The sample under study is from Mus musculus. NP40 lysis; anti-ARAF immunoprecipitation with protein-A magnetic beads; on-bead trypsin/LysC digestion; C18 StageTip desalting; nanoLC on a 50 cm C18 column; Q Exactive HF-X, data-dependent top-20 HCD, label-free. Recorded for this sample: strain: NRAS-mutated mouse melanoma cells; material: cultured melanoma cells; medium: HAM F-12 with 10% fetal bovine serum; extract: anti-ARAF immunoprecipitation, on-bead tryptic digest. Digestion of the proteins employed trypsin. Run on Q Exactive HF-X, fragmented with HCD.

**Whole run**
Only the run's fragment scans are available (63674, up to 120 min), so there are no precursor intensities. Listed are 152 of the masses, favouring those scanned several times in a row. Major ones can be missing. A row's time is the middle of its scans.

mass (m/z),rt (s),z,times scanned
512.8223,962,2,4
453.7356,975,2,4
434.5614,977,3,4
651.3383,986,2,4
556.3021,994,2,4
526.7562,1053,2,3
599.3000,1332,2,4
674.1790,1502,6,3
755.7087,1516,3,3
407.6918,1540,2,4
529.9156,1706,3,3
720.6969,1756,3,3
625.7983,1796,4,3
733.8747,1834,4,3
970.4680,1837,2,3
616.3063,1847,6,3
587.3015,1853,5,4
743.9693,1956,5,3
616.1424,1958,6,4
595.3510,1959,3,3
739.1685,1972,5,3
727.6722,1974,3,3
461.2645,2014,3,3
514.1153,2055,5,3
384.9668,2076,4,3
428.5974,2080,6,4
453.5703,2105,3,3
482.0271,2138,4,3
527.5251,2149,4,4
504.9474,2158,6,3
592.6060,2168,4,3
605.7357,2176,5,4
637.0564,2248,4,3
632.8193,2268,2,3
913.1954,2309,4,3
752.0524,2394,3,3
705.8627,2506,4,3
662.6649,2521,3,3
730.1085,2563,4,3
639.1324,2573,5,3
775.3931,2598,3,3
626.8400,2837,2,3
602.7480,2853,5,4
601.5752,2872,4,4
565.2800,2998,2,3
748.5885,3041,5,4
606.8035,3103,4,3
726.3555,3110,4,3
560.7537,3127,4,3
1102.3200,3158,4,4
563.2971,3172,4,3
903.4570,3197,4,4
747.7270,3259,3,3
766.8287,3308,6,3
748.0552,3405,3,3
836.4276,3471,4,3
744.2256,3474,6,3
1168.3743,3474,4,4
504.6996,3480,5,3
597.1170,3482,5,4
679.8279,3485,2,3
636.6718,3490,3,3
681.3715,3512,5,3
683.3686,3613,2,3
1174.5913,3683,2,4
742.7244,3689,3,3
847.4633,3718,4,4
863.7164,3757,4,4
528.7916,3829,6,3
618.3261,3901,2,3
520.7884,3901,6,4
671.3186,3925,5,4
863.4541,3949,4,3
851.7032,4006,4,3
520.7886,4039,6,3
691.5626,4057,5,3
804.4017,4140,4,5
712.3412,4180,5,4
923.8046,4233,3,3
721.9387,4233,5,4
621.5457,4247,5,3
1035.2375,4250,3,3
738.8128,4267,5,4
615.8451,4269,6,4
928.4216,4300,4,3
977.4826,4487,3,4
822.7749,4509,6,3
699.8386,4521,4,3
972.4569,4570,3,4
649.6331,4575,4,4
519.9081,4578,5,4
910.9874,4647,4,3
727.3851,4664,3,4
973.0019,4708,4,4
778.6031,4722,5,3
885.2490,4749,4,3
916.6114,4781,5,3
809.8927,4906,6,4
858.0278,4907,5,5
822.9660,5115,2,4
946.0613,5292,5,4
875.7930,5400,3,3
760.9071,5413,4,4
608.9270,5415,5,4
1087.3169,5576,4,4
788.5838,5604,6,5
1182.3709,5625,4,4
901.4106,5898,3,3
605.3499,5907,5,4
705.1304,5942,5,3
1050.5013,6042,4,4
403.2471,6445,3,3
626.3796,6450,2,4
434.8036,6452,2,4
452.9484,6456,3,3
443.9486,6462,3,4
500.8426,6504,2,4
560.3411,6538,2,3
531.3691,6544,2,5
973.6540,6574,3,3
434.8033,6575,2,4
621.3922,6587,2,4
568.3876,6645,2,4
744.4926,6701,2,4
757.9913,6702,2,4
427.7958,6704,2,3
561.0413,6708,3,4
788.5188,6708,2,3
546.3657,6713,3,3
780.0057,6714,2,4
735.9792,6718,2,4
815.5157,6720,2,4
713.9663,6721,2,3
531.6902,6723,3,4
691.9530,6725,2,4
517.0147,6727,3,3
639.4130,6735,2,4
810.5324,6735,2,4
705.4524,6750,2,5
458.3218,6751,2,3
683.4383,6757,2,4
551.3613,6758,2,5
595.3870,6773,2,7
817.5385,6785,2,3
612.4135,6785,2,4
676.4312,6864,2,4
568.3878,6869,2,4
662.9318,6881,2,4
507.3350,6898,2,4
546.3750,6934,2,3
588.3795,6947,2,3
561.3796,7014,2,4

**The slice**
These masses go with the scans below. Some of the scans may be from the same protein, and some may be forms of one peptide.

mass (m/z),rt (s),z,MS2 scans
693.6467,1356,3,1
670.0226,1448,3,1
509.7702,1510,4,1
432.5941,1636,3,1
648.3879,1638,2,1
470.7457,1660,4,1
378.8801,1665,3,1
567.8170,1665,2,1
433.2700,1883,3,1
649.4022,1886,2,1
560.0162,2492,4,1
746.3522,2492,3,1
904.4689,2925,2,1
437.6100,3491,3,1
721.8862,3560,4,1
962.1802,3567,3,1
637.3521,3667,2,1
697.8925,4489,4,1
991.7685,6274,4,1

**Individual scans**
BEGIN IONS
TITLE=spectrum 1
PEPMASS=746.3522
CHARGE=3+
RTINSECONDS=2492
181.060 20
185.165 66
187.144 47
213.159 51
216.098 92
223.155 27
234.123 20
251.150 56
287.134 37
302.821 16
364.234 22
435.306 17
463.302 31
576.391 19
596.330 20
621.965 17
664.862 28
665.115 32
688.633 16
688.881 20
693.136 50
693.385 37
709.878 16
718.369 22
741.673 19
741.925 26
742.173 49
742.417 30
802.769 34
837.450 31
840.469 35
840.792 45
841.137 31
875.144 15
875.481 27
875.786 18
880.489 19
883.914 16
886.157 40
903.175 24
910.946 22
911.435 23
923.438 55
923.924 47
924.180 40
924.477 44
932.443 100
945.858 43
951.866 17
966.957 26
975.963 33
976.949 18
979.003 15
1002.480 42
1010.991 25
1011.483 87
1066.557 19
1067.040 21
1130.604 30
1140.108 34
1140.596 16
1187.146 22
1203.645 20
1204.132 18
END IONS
Putative peptide: SQASPSEDEDTFELRDRVR [0.90]
Fragment matches:
596.33: y9++
718.37: y11++
883.91: y14++
932.44: y15++
975.96: y16++
1011.48: y17++
216.10: b2+
287.13: b3+
923.44: y15-H2O++
923.92: y15-NH3++
966.96: y16-H2O++
1002.48: y17-H2O++

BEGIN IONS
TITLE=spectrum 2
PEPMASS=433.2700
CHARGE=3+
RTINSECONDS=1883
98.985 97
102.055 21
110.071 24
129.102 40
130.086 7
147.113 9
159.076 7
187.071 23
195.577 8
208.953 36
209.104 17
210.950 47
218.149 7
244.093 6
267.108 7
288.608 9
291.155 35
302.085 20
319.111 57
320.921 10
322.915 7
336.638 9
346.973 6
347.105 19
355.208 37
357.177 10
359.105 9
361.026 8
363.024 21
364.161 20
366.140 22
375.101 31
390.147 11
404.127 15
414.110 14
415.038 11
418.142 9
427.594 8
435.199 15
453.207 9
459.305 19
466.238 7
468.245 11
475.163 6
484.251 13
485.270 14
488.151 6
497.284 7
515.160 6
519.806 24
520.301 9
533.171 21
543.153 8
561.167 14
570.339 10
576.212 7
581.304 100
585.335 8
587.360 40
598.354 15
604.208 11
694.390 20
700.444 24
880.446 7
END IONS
Putative peptide: KLNEILQVRGK [0.99]
Fragment matches:
147.11: y1+
459.31: y4+
587.36: y5+
700.44: y6+
485.27: b4+
598.35: b5+
129.10: y1-H2O+
130.09: y1-NH3+
570.34: y5-NH3+
519.81: y9-H2O++
520.30: y9-NH3++
468.25: b4-NH3+
427.59: prec-NH3+++
102.06: imm(E)

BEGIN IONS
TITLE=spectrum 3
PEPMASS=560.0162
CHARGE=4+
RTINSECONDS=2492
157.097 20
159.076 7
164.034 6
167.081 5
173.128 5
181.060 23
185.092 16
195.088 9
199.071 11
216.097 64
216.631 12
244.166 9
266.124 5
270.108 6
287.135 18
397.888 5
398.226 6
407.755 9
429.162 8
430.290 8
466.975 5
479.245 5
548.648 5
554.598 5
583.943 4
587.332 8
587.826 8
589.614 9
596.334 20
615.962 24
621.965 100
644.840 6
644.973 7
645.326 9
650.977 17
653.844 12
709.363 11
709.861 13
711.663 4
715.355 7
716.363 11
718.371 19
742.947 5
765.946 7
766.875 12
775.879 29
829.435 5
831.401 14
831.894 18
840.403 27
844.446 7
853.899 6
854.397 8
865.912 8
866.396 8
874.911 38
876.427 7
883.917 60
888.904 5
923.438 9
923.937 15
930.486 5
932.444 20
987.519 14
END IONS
Same neutral mass as scan 1, at another charge and at about the same time. Shared peaks include scan 1's b2+, b3+, y9++, y11++, y14++ and y15++.
Putative peptide: SQASPSEDEDTFELRDRVR [0.99]
Fragment matches:
430.29: y3+
407.76: y6++
596.33: y9++
397.89: y9+++
653.84: y10++
718.37: y11++
479.25: y11+++
775.88: y12++
840.40: y13++
883.92: y14++
589.61: y14+++
932.44: y15++
621.97: y15+++
650.98: y16+++
216.10: b2+
287.14: b3+
587.33: y9-H2O++
587.83: y9-NH3++
644.84: y10-H2O++
645.33: y10-NH3++
709.36: y11-H2O++
709.86: y11-NH3++
766.88: y12-H2O++
831.40: y13-H2O++
831.89: y13-NH3++
874.91: y14-H2O++
923.44: y15-H2O++
923.94: y15-NH3++
199.07: b2-NH3+
270.11: b3-NH3+
157.10: internal SP-CO
159.08: internal AS
167.08: internal SP-H2O
185.09: internal SP
429.16: internal PSED
398.23: y9+++ iso1

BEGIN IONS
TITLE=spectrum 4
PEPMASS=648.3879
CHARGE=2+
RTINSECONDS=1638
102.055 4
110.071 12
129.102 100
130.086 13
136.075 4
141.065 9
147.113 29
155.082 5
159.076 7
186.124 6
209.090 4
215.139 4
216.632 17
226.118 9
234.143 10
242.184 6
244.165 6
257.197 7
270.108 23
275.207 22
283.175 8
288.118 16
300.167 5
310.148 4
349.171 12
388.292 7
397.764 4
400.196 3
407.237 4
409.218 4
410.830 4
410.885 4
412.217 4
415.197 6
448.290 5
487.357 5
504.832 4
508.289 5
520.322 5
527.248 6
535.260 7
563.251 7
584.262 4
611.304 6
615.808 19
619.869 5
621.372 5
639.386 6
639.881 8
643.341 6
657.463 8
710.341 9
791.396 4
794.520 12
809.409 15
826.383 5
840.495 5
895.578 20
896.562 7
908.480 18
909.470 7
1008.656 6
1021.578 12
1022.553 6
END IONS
Putative peptide: GTEITHAVVIKK [0.99]
Fragment matches:
147.11: y1+
275.21: y2+
388.29: y3+
487.36: y4+
657.46: y6+
794.52: y7+
397.76: y7++
895.58: y8+
448.29: y8++
1008.66: y9+
504.83: y9++
619.87: y11++
159.08: b2+
288.12: b3+
710.34: b7+
809.41: b8+
908.48: b9+
1021.58: b10+
129.10: y1-H2O+
130.09: y1-NH3+
257.20: y2-H2O+
141.07: b2-H2O+
270.11: b3-H2O+
791.40: b8-H2O+
639.39: prec-H2O++
639.88: prec-NH3++
215.14: internal IT
242.18: internal IK
310.15: internal THA
407.24: internal HAVV
409.22: internal THAV
102.06: imm(E)
110.07: imm(H)

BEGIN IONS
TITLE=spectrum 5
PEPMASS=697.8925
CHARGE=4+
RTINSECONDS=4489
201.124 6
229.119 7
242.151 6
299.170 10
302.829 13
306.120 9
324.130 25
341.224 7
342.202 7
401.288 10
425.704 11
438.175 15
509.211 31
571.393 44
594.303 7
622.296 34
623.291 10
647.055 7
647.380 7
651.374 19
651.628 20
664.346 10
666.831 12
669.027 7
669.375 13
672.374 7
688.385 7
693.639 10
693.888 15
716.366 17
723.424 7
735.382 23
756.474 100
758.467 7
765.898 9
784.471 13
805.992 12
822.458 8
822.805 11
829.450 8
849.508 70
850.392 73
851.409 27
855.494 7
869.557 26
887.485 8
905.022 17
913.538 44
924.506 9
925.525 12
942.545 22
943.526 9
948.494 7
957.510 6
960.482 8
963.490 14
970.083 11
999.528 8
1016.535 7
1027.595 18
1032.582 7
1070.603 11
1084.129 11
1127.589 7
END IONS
Putative peptide: DAHNALLDIQSSGRAKELLGQGLLLR [0.99]
Fragment matches:
401.29: y3+
571.39: y5+
756.47: y7+
869.56: y8+
805.99: y15++
849.51: y16++
913.54: y17++
970.08: y18++
647.06: y18+++
1027.60: y19++
1084.13: y20++
784.47: y22+++
651.37: y24++++
324.13: b3+
438.18: b4+
509.21: b5+
622.30: b6+
735.38: b7+
425.70: b8++
963.49: b9+
905.02: y17-NH3++
306.12: b3-H2O+
594.30: a6+
693.64: prec-NH3++++
201.12: internal LD-CO
229.12: internal LD
242.15: internal IQ
299.17: internal NAL
342.20: internal LLD
651.63: y24++++ iso1
693.89: prec-NH3++++ iso1

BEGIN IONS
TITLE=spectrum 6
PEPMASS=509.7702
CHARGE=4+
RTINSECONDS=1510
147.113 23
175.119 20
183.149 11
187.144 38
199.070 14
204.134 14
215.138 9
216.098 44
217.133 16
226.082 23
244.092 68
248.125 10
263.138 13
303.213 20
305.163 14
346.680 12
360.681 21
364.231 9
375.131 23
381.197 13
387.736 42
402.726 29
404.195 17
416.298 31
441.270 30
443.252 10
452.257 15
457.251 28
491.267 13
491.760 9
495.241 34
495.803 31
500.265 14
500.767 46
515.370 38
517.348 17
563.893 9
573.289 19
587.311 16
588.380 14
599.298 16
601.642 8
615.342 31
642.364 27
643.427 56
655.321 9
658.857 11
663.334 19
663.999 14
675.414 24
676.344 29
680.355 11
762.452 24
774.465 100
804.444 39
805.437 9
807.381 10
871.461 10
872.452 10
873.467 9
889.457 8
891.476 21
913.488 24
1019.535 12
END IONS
Putative peptide: SRHNPQSPLQESSATLKR [0.99]
Fragment matches:
175.12: y1+
303.21: y2+
416.30: y3+
517.35: y4+
588.38: y5+
675.41: y6+
762.45: y7+
891.48: y8+
1019.54: y9+
615.34: y11++
658.86: y12++
381.20: b3+
495.24: b4+
248.13: b4++
360.68: b6++
807.38: b7+
404.20: b7++
573.29: b10++
873.47: y8-H2O+
500.27: b9-H2O++

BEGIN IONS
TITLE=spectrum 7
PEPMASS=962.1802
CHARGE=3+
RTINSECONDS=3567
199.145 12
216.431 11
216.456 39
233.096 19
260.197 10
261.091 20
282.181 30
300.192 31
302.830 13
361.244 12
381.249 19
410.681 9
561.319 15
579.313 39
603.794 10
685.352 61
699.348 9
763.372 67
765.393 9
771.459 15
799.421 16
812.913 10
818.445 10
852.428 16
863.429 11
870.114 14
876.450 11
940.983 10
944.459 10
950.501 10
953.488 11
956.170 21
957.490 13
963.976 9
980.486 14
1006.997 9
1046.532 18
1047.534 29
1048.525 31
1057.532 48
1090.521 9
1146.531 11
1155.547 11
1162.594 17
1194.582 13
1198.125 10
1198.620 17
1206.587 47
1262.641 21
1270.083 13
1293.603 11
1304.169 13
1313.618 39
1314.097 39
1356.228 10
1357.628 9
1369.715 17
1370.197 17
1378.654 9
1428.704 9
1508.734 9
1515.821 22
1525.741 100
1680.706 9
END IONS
Putative peptide: RVETSQHFRIDGAVISESTPIAETIK [0.90]
Fragment matches:
260.20: y2+
361.24: y3+
561.32: y5+
771.46: y7+
1515.82: y15+
685.35: b11++
1007.00: b18++
1057.53: b19++
1162.59: b21++
1198.13: b22++
1262.64: b23++
1048.53: b19-H2O++
1304.17: b24-H2O++
956.17: prec-H2O+++
282.18: internal PIA
300.19: internal VIS
1198.62: b22++ iso1

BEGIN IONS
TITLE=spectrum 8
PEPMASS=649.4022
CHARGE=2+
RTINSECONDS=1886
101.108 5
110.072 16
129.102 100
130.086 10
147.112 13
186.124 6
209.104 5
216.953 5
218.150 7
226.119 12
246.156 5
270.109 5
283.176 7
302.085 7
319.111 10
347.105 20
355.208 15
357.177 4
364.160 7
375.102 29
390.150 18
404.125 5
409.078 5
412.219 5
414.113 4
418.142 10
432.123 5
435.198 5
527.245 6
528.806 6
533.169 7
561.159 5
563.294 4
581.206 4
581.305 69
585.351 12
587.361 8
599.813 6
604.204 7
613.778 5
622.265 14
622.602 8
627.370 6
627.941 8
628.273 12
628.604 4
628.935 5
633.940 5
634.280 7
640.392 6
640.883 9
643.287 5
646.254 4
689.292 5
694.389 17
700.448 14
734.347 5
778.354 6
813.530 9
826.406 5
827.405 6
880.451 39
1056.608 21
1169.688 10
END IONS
The same neutral mass as scan 2, in a different charge state and at about the same time. Shared peaks include that scan's y1+, y5+ and y6+.
Putative peptide: KLNEILQVRGK [0.99]
Fragment matches:
147.11: y1+
587.36: y5+
700.45: y6+
813.53: y7+
1056.61: y9+
528.81: y9++
1169.69: y10+
585.35: y10++
129.10: y1-H2O+
130.09: y1-NH3+
186.12: y2-H2O+
101.11: a1+
640.39: prec-H2O++
640.88: prec-NH3++

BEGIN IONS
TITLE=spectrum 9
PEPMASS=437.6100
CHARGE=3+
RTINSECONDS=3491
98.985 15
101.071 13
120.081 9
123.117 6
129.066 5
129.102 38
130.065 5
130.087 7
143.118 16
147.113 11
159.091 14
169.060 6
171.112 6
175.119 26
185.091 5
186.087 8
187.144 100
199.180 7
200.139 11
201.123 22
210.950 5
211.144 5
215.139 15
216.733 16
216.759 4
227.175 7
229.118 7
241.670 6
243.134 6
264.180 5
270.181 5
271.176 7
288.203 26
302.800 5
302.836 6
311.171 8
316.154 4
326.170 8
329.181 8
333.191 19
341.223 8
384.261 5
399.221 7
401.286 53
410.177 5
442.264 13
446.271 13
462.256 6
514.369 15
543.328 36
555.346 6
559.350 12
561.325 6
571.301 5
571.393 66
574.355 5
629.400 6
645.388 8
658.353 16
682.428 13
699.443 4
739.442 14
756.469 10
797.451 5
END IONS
Relative to scan 5, the neutral mass is about 1477.73 Da lighter. Shared peaks include scan 5's y3+, y5+ and y7+.
Putative peptide: AKELLGQGLLLR [0.99]
Fragment matches:
175.12: y1+
288.20: y2+
401.29: y3+
514.37: y4+
571.39: y5+
699.44: y6+
756.47: y7+
200.14: b2+
329.18: b3+
442.26: b4+
555.35: b5+
797.45: b8+
271.18: y2-NH3+
384.26: y3-NH3+
682.43: y6-NH3+
739.44: y7-NH3+
311.17: b3-H2O+
101.07: imm(Q)

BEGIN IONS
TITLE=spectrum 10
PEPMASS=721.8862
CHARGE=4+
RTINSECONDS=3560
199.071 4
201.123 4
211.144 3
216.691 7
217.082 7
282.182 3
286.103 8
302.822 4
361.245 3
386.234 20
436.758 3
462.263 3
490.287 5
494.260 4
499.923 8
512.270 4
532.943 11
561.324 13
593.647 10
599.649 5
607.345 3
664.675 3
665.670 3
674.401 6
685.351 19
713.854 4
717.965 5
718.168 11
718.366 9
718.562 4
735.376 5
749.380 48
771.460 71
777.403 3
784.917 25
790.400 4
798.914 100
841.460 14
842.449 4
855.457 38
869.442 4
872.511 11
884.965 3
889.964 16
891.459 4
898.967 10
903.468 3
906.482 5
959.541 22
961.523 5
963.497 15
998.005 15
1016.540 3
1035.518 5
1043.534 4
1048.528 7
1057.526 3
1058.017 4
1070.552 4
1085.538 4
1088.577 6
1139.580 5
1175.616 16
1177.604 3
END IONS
Same neutral mass as scan 7, in a different charge state and at about the same time. Shared peaks include scan 7's b11++, b19++, y3+, y5+ and y7+.
Putative peptide: RVETSQHFRIDGAVISESTPIAETIK [0.99]
Fragment matches:
361.25: y3+
490.29: y4+
561.32: y5+
674.40: y6+
771.46: y7+
386.23: y7++
872.51: y8+
436.76: y8++
959.54: y9+
1088.58: y10+
1175.62: y11+
685.35: b11++
713.85: b12++
749.38: b13++
499.92: b13+++
798.91: b14++
532.94: b14+++
855.46: b15++
898.97: b16++
599.65: b16+++
963.50: b17++
1057.53: b19++
790.40: b14-NH3++
889.96: b16-H2O++
998.01: b18-H2O++
1048.53: b19-H2O++
199.07: internal SE-H2O
201.12: internal IS
211.14: internal PI
217.08: internal SE
282.18: internal PIA
512.27: internal PIAET

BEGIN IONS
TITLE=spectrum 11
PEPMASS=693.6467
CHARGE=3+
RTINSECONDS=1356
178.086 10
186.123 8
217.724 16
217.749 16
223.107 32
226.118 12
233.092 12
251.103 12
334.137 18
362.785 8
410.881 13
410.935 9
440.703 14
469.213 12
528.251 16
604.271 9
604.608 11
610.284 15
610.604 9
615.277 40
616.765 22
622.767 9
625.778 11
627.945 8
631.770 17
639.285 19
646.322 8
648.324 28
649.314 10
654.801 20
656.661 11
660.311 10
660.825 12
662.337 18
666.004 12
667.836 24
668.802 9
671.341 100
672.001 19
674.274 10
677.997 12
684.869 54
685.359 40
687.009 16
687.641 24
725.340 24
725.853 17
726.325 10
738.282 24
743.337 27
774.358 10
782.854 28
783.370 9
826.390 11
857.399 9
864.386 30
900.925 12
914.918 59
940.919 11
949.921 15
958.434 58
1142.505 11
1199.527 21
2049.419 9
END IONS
Putative peptide: YSTYDDRQLGHQSTHRD [0.99]
Fragment matches:
528.25: y4+
615.28: y5+
743.34: y6+
440.70: y7++
469.21: y8++
667.84: y11++
725.34: y12++
782.85: y13++
864.39: y14++
914.92: y15++
610.28: y15+++
958.43: y16++
639.29: y16+++
251.10: b2+
1142.51: b9+
1199.53: b10+
668.80: b11++
726.33: y6-NH3+
774.36: y13-NH3++
949.92: y16-NH3++
233.09: b2-H2O+
334.14: b3-H2O+
223.11: a2+
687.64: prec-H2O+++

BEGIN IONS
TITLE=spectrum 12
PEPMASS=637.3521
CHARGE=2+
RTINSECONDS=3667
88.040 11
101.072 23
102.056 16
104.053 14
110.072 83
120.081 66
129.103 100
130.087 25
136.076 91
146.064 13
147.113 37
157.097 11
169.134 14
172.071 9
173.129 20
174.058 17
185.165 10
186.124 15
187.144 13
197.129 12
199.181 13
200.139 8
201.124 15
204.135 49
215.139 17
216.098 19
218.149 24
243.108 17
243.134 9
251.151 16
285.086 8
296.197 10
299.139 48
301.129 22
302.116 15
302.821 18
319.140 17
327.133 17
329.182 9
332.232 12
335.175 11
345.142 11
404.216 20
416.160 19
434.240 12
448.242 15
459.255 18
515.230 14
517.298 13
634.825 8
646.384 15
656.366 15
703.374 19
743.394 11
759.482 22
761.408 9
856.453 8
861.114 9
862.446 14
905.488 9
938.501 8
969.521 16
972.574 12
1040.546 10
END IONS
Putative peptide: (+42.01)-MQNVINTVKGK [0.99]
Fragment matches:
147.11: y1+
204.14: y2+
332.23: y3+
646.38: y6+
759.48: y7+
972.57: y9+
174.06: b1+
302.12: b2+
416.16: b3+
515.23: b4+
129.10: y1-H2O+
130.09: y1-NH3+
186.12: y2-H2O+
285.09: b2-NH3+
146.06: a1+
329.18: internal INT
101.07: imm(Q)
104.05: imm(M)

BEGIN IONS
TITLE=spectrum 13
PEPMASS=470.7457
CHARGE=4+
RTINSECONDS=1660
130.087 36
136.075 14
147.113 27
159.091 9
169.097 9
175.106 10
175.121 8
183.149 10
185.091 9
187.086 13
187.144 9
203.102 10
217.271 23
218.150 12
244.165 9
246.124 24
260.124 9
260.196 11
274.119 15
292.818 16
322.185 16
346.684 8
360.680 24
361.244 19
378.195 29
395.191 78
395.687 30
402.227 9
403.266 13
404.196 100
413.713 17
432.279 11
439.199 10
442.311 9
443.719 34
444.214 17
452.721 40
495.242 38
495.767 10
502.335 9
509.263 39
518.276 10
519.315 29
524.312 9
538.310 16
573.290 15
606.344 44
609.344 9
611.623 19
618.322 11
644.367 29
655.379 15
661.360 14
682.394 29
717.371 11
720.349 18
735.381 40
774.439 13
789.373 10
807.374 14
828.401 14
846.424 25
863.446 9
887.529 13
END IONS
Compared with scan 6, the neutral mass is about 156.10 Da lighter. Recurring here: that scan's b4+, b6++, b7+, b7++ and b10++. Shifted by that mass: that scan's y2+ to 147.11 (y1+ here), y3+ to 260.20 (y2+ here), y4+ to 361.24 (y3+ here), y5+ to 432.28 (y4+ here), y6+ to 519.32 (y5+ here).
Putative peptide: SRHNPQSPLQESSATLK [0.99]
Fragment matches:
147.11: y1+
260.20: y2+
361.24: y3+
432.28: y4+
519.32: y5+
606.34: y6+
735.38: y7+
863.45: y8+
495.24: b4+
720.35: b6+
360.68: b6++
807.37: b7+
404.20: b7++
452.72: b8++
509.26: b9++
573.29: b10++
130.09: y1-NH3+
717.37: y7-H2O+
846.42: y8-NH3+
789.37: b7-H2O+
395.19: b7-H2O++
395.69: b7-NH3++
443.72: b8-H2O++
444.21: b8-NH3++
185.09: internal SP
260.12: internal SAT

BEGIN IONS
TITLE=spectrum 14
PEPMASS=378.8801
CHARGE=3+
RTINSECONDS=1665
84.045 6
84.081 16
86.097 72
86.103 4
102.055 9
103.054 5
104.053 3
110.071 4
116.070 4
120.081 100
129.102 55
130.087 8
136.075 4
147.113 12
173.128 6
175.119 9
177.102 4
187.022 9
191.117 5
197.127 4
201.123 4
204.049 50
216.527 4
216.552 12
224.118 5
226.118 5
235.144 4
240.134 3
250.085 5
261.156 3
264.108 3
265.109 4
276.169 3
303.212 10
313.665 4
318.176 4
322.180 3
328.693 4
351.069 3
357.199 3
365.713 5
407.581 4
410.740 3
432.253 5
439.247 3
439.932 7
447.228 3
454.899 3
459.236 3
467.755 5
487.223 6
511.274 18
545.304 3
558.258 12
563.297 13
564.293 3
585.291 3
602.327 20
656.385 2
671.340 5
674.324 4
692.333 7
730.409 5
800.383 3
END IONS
Putative peptide: ISGFKGGGLGNK [0.99]
Fragment matches:
147.11: y1+
261.16: y2+
318.18: y3+
545.30: y6+
602.33: y7+
365.71: y8++
439.25: y9++
467.76: y10++
511.27: y11++
201.12: b2+
129.10: y1-H2O+
130.09: y1-NH3+
357.20: y8-NH3++
240.13: b3-H2O+
173.13: a2+
276.17: internal FK
84.08: imm(K-NH3)
86.10: imm(L/I)
120.08: imm(F)

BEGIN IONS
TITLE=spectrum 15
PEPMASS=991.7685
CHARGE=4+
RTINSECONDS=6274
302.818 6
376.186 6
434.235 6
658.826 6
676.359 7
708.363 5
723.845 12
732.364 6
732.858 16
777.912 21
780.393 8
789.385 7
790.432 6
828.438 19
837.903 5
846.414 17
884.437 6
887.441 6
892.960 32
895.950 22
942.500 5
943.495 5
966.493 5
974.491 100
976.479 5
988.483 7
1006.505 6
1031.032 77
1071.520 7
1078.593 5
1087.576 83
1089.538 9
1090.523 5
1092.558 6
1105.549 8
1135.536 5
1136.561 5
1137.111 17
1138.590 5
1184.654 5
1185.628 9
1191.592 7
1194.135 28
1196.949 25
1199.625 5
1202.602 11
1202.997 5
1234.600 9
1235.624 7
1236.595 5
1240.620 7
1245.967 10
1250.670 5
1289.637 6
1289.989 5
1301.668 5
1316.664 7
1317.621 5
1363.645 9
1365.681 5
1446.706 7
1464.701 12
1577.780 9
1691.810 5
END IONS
Putative peptide: VEFPEARIYEETLNVLLYETPRVPDNSLLEATSR [0.99]
Fragment matches:
434.24: y4+
676.36: y6+
1202.60: y11+
1301.67: y12+
777.91: y14++
828.44: y15++
892.96: y16++
974.49: y17++
1031.03: y18++
1087.58: y19++
1137.11: y20++
1194.14: y21++
1250.67: y22++
1196.95: y31+++
1245.97: y32+++
376.19: b3+
942.50: b8+
1234.60: b10+
1363.65: b11+
1464.70: b12+
732.86: b12++
1577.78: b13+
789.39: b13++
1691.81: b14+
846.41: b14++
895.95: b15++
884.44: y16-NH3++
1185.63: y21-NH3++
1446.71: b12-H2O+
723.85: b12-H2O++
780.39: b13-H2O++
837.90: b14-NH3++
887.44: b15-NH3++
943.50: b16-H2O++

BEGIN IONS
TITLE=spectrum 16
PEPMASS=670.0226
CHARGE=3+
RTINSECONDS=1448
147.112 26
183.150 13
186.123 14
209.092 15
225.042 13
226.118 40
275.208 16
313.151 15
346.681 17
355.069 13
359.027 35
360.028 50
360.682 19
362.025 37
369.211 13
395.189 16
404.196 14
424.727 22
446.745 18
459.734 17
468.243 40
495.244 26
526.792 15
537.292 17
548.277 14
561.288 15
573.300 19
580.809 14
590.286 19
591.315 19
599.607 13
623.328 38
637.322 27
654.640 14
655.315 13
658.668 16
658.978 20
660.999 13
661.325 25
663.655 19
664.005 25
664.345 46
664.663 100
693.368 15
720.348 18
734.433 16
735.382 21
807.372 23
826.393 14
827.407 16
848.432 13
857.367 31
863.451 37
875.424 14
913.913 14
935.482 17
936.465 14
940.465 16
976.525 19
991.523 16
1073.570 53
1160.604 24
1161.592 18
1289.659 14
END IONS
Against scan 13, the neutral mass is about 128.09 Da heavier. Shared peaks include scan 13's y1+, y7+ and y8+. Moved by the same mass, divided by the ion's charge: that scan's b4+ to 623.33 (b5+ here), b6+ to 848.43 (b7+ here), b6++ to 424.73 (b7++ here), b7+ to 935.48 (b8+ here), b7++ to 468.24 (b8++ here).
Putative peptide: KSRHNPQSPLQESSATLK [0.90]
Fragment matches:
147.11: y1+
735.38: y7+
863.45: y8+
976.53: y9+
1073.57: y10+
537.29: y10++
1160.60: y11+
580.81: y11++
693.37: y13++
940.47: y17++
623.33: b5+
848.43: b7+
424.73: b7++
935.48: b8+
468.24: b8++
573.30: b10++
459.73: b8-NH3++
664.01: prec-H2O+++
664.35: prec-NH3+++
313.15: internal PQS

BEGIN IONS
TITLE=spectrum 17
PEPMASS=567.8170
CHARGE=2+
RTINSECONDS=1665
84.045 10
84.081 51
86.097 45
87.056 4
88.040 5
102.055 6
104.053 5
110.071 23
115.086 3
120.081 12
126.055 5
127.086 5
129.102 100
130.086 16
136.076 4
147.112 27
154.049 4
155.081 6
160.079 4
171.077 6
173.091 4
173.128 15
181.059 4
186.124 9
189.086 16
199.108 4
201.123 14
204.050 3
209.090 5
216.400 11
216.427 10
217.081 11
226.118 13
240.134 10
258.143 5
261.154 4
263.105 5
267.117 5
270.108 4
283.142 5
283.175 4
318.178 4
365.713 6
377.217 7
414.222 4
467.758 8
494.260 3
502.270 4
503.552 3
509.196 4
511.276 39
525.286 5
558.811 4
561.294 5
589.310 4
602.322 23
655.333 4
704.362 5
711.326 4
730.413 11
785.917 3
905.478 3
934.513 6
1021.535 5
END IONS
Same neutral mass as scan 14, at another charge and at about the same time. Recurring here: that scan's b2+, y1+, y2+, y3+, y7+, y8++, y10++ and y11++.
Putative peptide: ISGFKGGGLGNK [0.99]
Fragment matches:
147.11: y1+
261.15: y2+
318.18: y3+
602.32: y7+
730.41: y8+
365.71: y8++
934.51: y10+
467.76: y10++
1021.54: y11+
511.28: y11++
201.12: b2+
258.14: b3+
704.36: b8+
129.10: y1-H2O+
130.09: y1-NH3+
502.27: y11-H2O++
240.13: b3-H2O+
173.13: a2+
558.81: prec-H2O++
84.08: imm(K-NH3)
86.10: imm(L/I)
87.06: imm(N)
120.08: imm(F)

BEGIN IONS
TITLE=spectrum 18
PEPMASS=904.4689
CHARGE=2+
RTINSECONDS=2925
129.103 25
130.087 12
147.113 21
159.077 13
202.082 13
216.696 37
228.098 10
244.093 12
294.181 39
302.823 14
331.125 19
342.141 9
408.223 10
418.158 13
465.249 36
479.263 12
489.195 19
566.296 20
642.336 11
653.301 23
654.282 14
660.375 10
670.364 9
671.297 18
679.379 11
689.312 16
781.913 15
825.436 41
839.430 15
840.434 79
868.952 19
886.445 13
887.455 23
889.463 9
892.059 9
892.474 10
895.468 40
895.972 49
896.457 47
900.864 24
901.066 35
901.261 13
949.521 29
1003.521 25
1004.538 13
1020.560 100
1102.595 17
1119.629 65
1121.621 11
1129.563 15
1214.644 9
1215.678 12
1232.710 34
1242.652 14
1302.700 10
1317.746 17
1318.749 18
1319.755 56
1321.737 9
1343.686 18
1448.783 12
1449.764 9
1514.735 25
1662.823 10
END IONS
Putative peptide: ASSNESLVANRLTGNFK [0.99]
Fragment matches:
147.11: y1+
294.18: y2+
408.22: y3+
465.25: y4+
566.30: y5+
679.38: y6+
949.52: y8+
1020.56: y9+
1119.63: y10+
1232.71: y11+
1319.76: y12+
660.38: y12++
1448.78: y13+
781.91: y14++
825.44: y15++
868.95: y16++
159.08: b2+
489.20: b5+
689.31: b7+
1129.56: b11+
1242.65: b12+
1343.69: b13+
129.10: y1-H2O+
130.09: y1-NH3+
1003.52: y9-NH3+
1102.60: y10-NH3+
1215.68: y11-NH3+
1302.70: y12-NH3+
228.10: b3-H2O+
342.14: b4-H2O+
671.30: b7-H2O+
1214.64: a12+
895.47: prec-H2O++
202.08: internal SN
244.09: internal NE
331.13: internal SNE
418.16: internal SSNE
895.97: prec-H2O++ iso1

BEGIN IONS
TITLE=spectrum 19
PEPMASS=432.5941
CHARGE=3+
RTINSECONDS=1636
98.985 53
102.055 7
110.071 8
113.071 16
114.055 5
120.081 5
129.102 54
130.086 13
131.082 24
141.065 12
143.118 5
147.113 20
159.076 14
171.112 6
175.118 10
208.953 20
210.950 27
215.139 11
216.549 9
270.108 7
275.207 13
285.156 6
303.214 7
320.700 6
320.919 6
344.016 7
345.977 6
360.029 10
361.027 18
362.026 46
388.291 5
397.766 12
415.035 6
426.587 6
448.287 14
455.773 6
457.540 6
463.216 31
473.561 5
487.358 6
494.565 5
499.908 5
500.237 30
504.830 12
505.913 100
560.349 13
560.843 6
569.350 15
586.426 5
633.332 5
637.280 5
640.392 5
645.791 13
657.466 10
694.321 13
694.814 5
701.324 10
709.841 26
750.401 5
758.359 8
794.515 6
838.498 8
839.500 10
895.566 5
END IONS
The same neutral mass as scan 4, in a different charge state and at about the same time. The peaks in common include that scan's y3+, y4+, y6+, y7+, y7++, y8+, y8++ and y9++.
Putative peptide: GTEITHAVVIKK [0.99]
Fragment matches:
147.11: y1+
275.21: y2+
388.29: y3+
487.36: y4+
586.43: y5+
657.47: y6+
794.52: y7+
397.77: y7++
895.57: y8+
448.29: y8++
504.83: y9++
569.35: y10++
159.08: b2+
129.10: y1-H2O+
130.09: y1-NH3+
560.35: y10-H2O++
560.84: y10-NH3++
141.07: b2-H2O+
270.11: b3-H2O+
131.08: a2+
426.59: prec-H2O+++
102.06: imm(E)
110.07: imm(H)

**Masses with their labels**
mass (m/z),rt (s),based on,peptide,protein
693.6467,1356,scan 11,YSTYDDRQLGHQSTHRD,Tnfaip1
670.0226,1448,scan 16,KSRHNPQSPLQESSATLK,Hdac6
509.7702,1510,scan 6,SRHNPQSPLQESSATLKR,Hdac6
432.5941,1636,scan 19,GTEITHAVVIKK,Eif3c
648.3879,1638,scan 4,GTEITHAVVIKK,Eif3c
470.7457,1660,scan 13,SRHNPQSPLQESSATLK,Hdac6
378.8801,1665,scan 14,ISGFKGGGLGNK,Tnfaip1
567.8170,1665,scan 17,ISGFKGGGLGNK,Tnfaip1
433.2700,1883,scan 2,KLNEILQVRGK,Eif3c
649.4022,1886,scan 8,KLNEILQVRGK,Eif3c
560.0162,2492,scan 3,SQASPSEDEDTFELRDRVR,Tnfaip1
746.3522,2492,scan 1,SQASPSEDEDTFELRDRVR,Tnfaip1
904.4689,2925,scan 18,ASSNESLVANRLTGNFK,Tmpo
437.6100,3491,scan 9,AKELLGQGLLLR,Eif3c
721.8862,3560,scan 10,RVETSQHFRIDGAVISESTPIAETIK,Tmpo
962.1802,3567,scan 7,RVETSQHFRIDGAVISESTPIAETIK,Tmpo
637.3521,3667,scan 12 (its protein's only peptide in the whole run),(+42.01)-MQNVINTVKGK,Atg3 (rests on one peptide)
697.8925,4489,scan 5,DAHNALLDIQSSGRAKELLGQGLLLR,Eif3c
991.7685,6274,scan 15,VEFPEARIYEETLNVLLYETPRVPDNSLLEATSR,Tnfaip1

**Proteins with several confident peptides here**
- Scans 1, 3, 11, 14, 15 and 17: 4 peptides of BTB/POZ domain-containing adapter for CUL3-mediated RhoA degradation protein 2 (Tnfaip1, O70479). These scans cover residues 17-28, 239-272, 275-293 and 300-316 of its 316 residues.
- Scans 2, 4, 5, 8, 9 and 19: 4 peptides of Eukaryotic translation initiation factor 3 subunit C (Eif3c, Q8R1B4). These scans cover residues 319-340 and 626-651 of its 911 residues.
- Scans 6, 13 and 16: 3 peptides of Protein deacetylase HDAC6 (Hdac6, Q9Z2V5). These scans cover residues 14-32 of its 1149 residues.
- Scans 7, 10 and 18: 2 peptides of Lamina-associated polypeptide 2, isoforms beta/delta/epsilon/gamma (Tmpo, Q61029). These scans cover residues 260-302 of its 452 residues.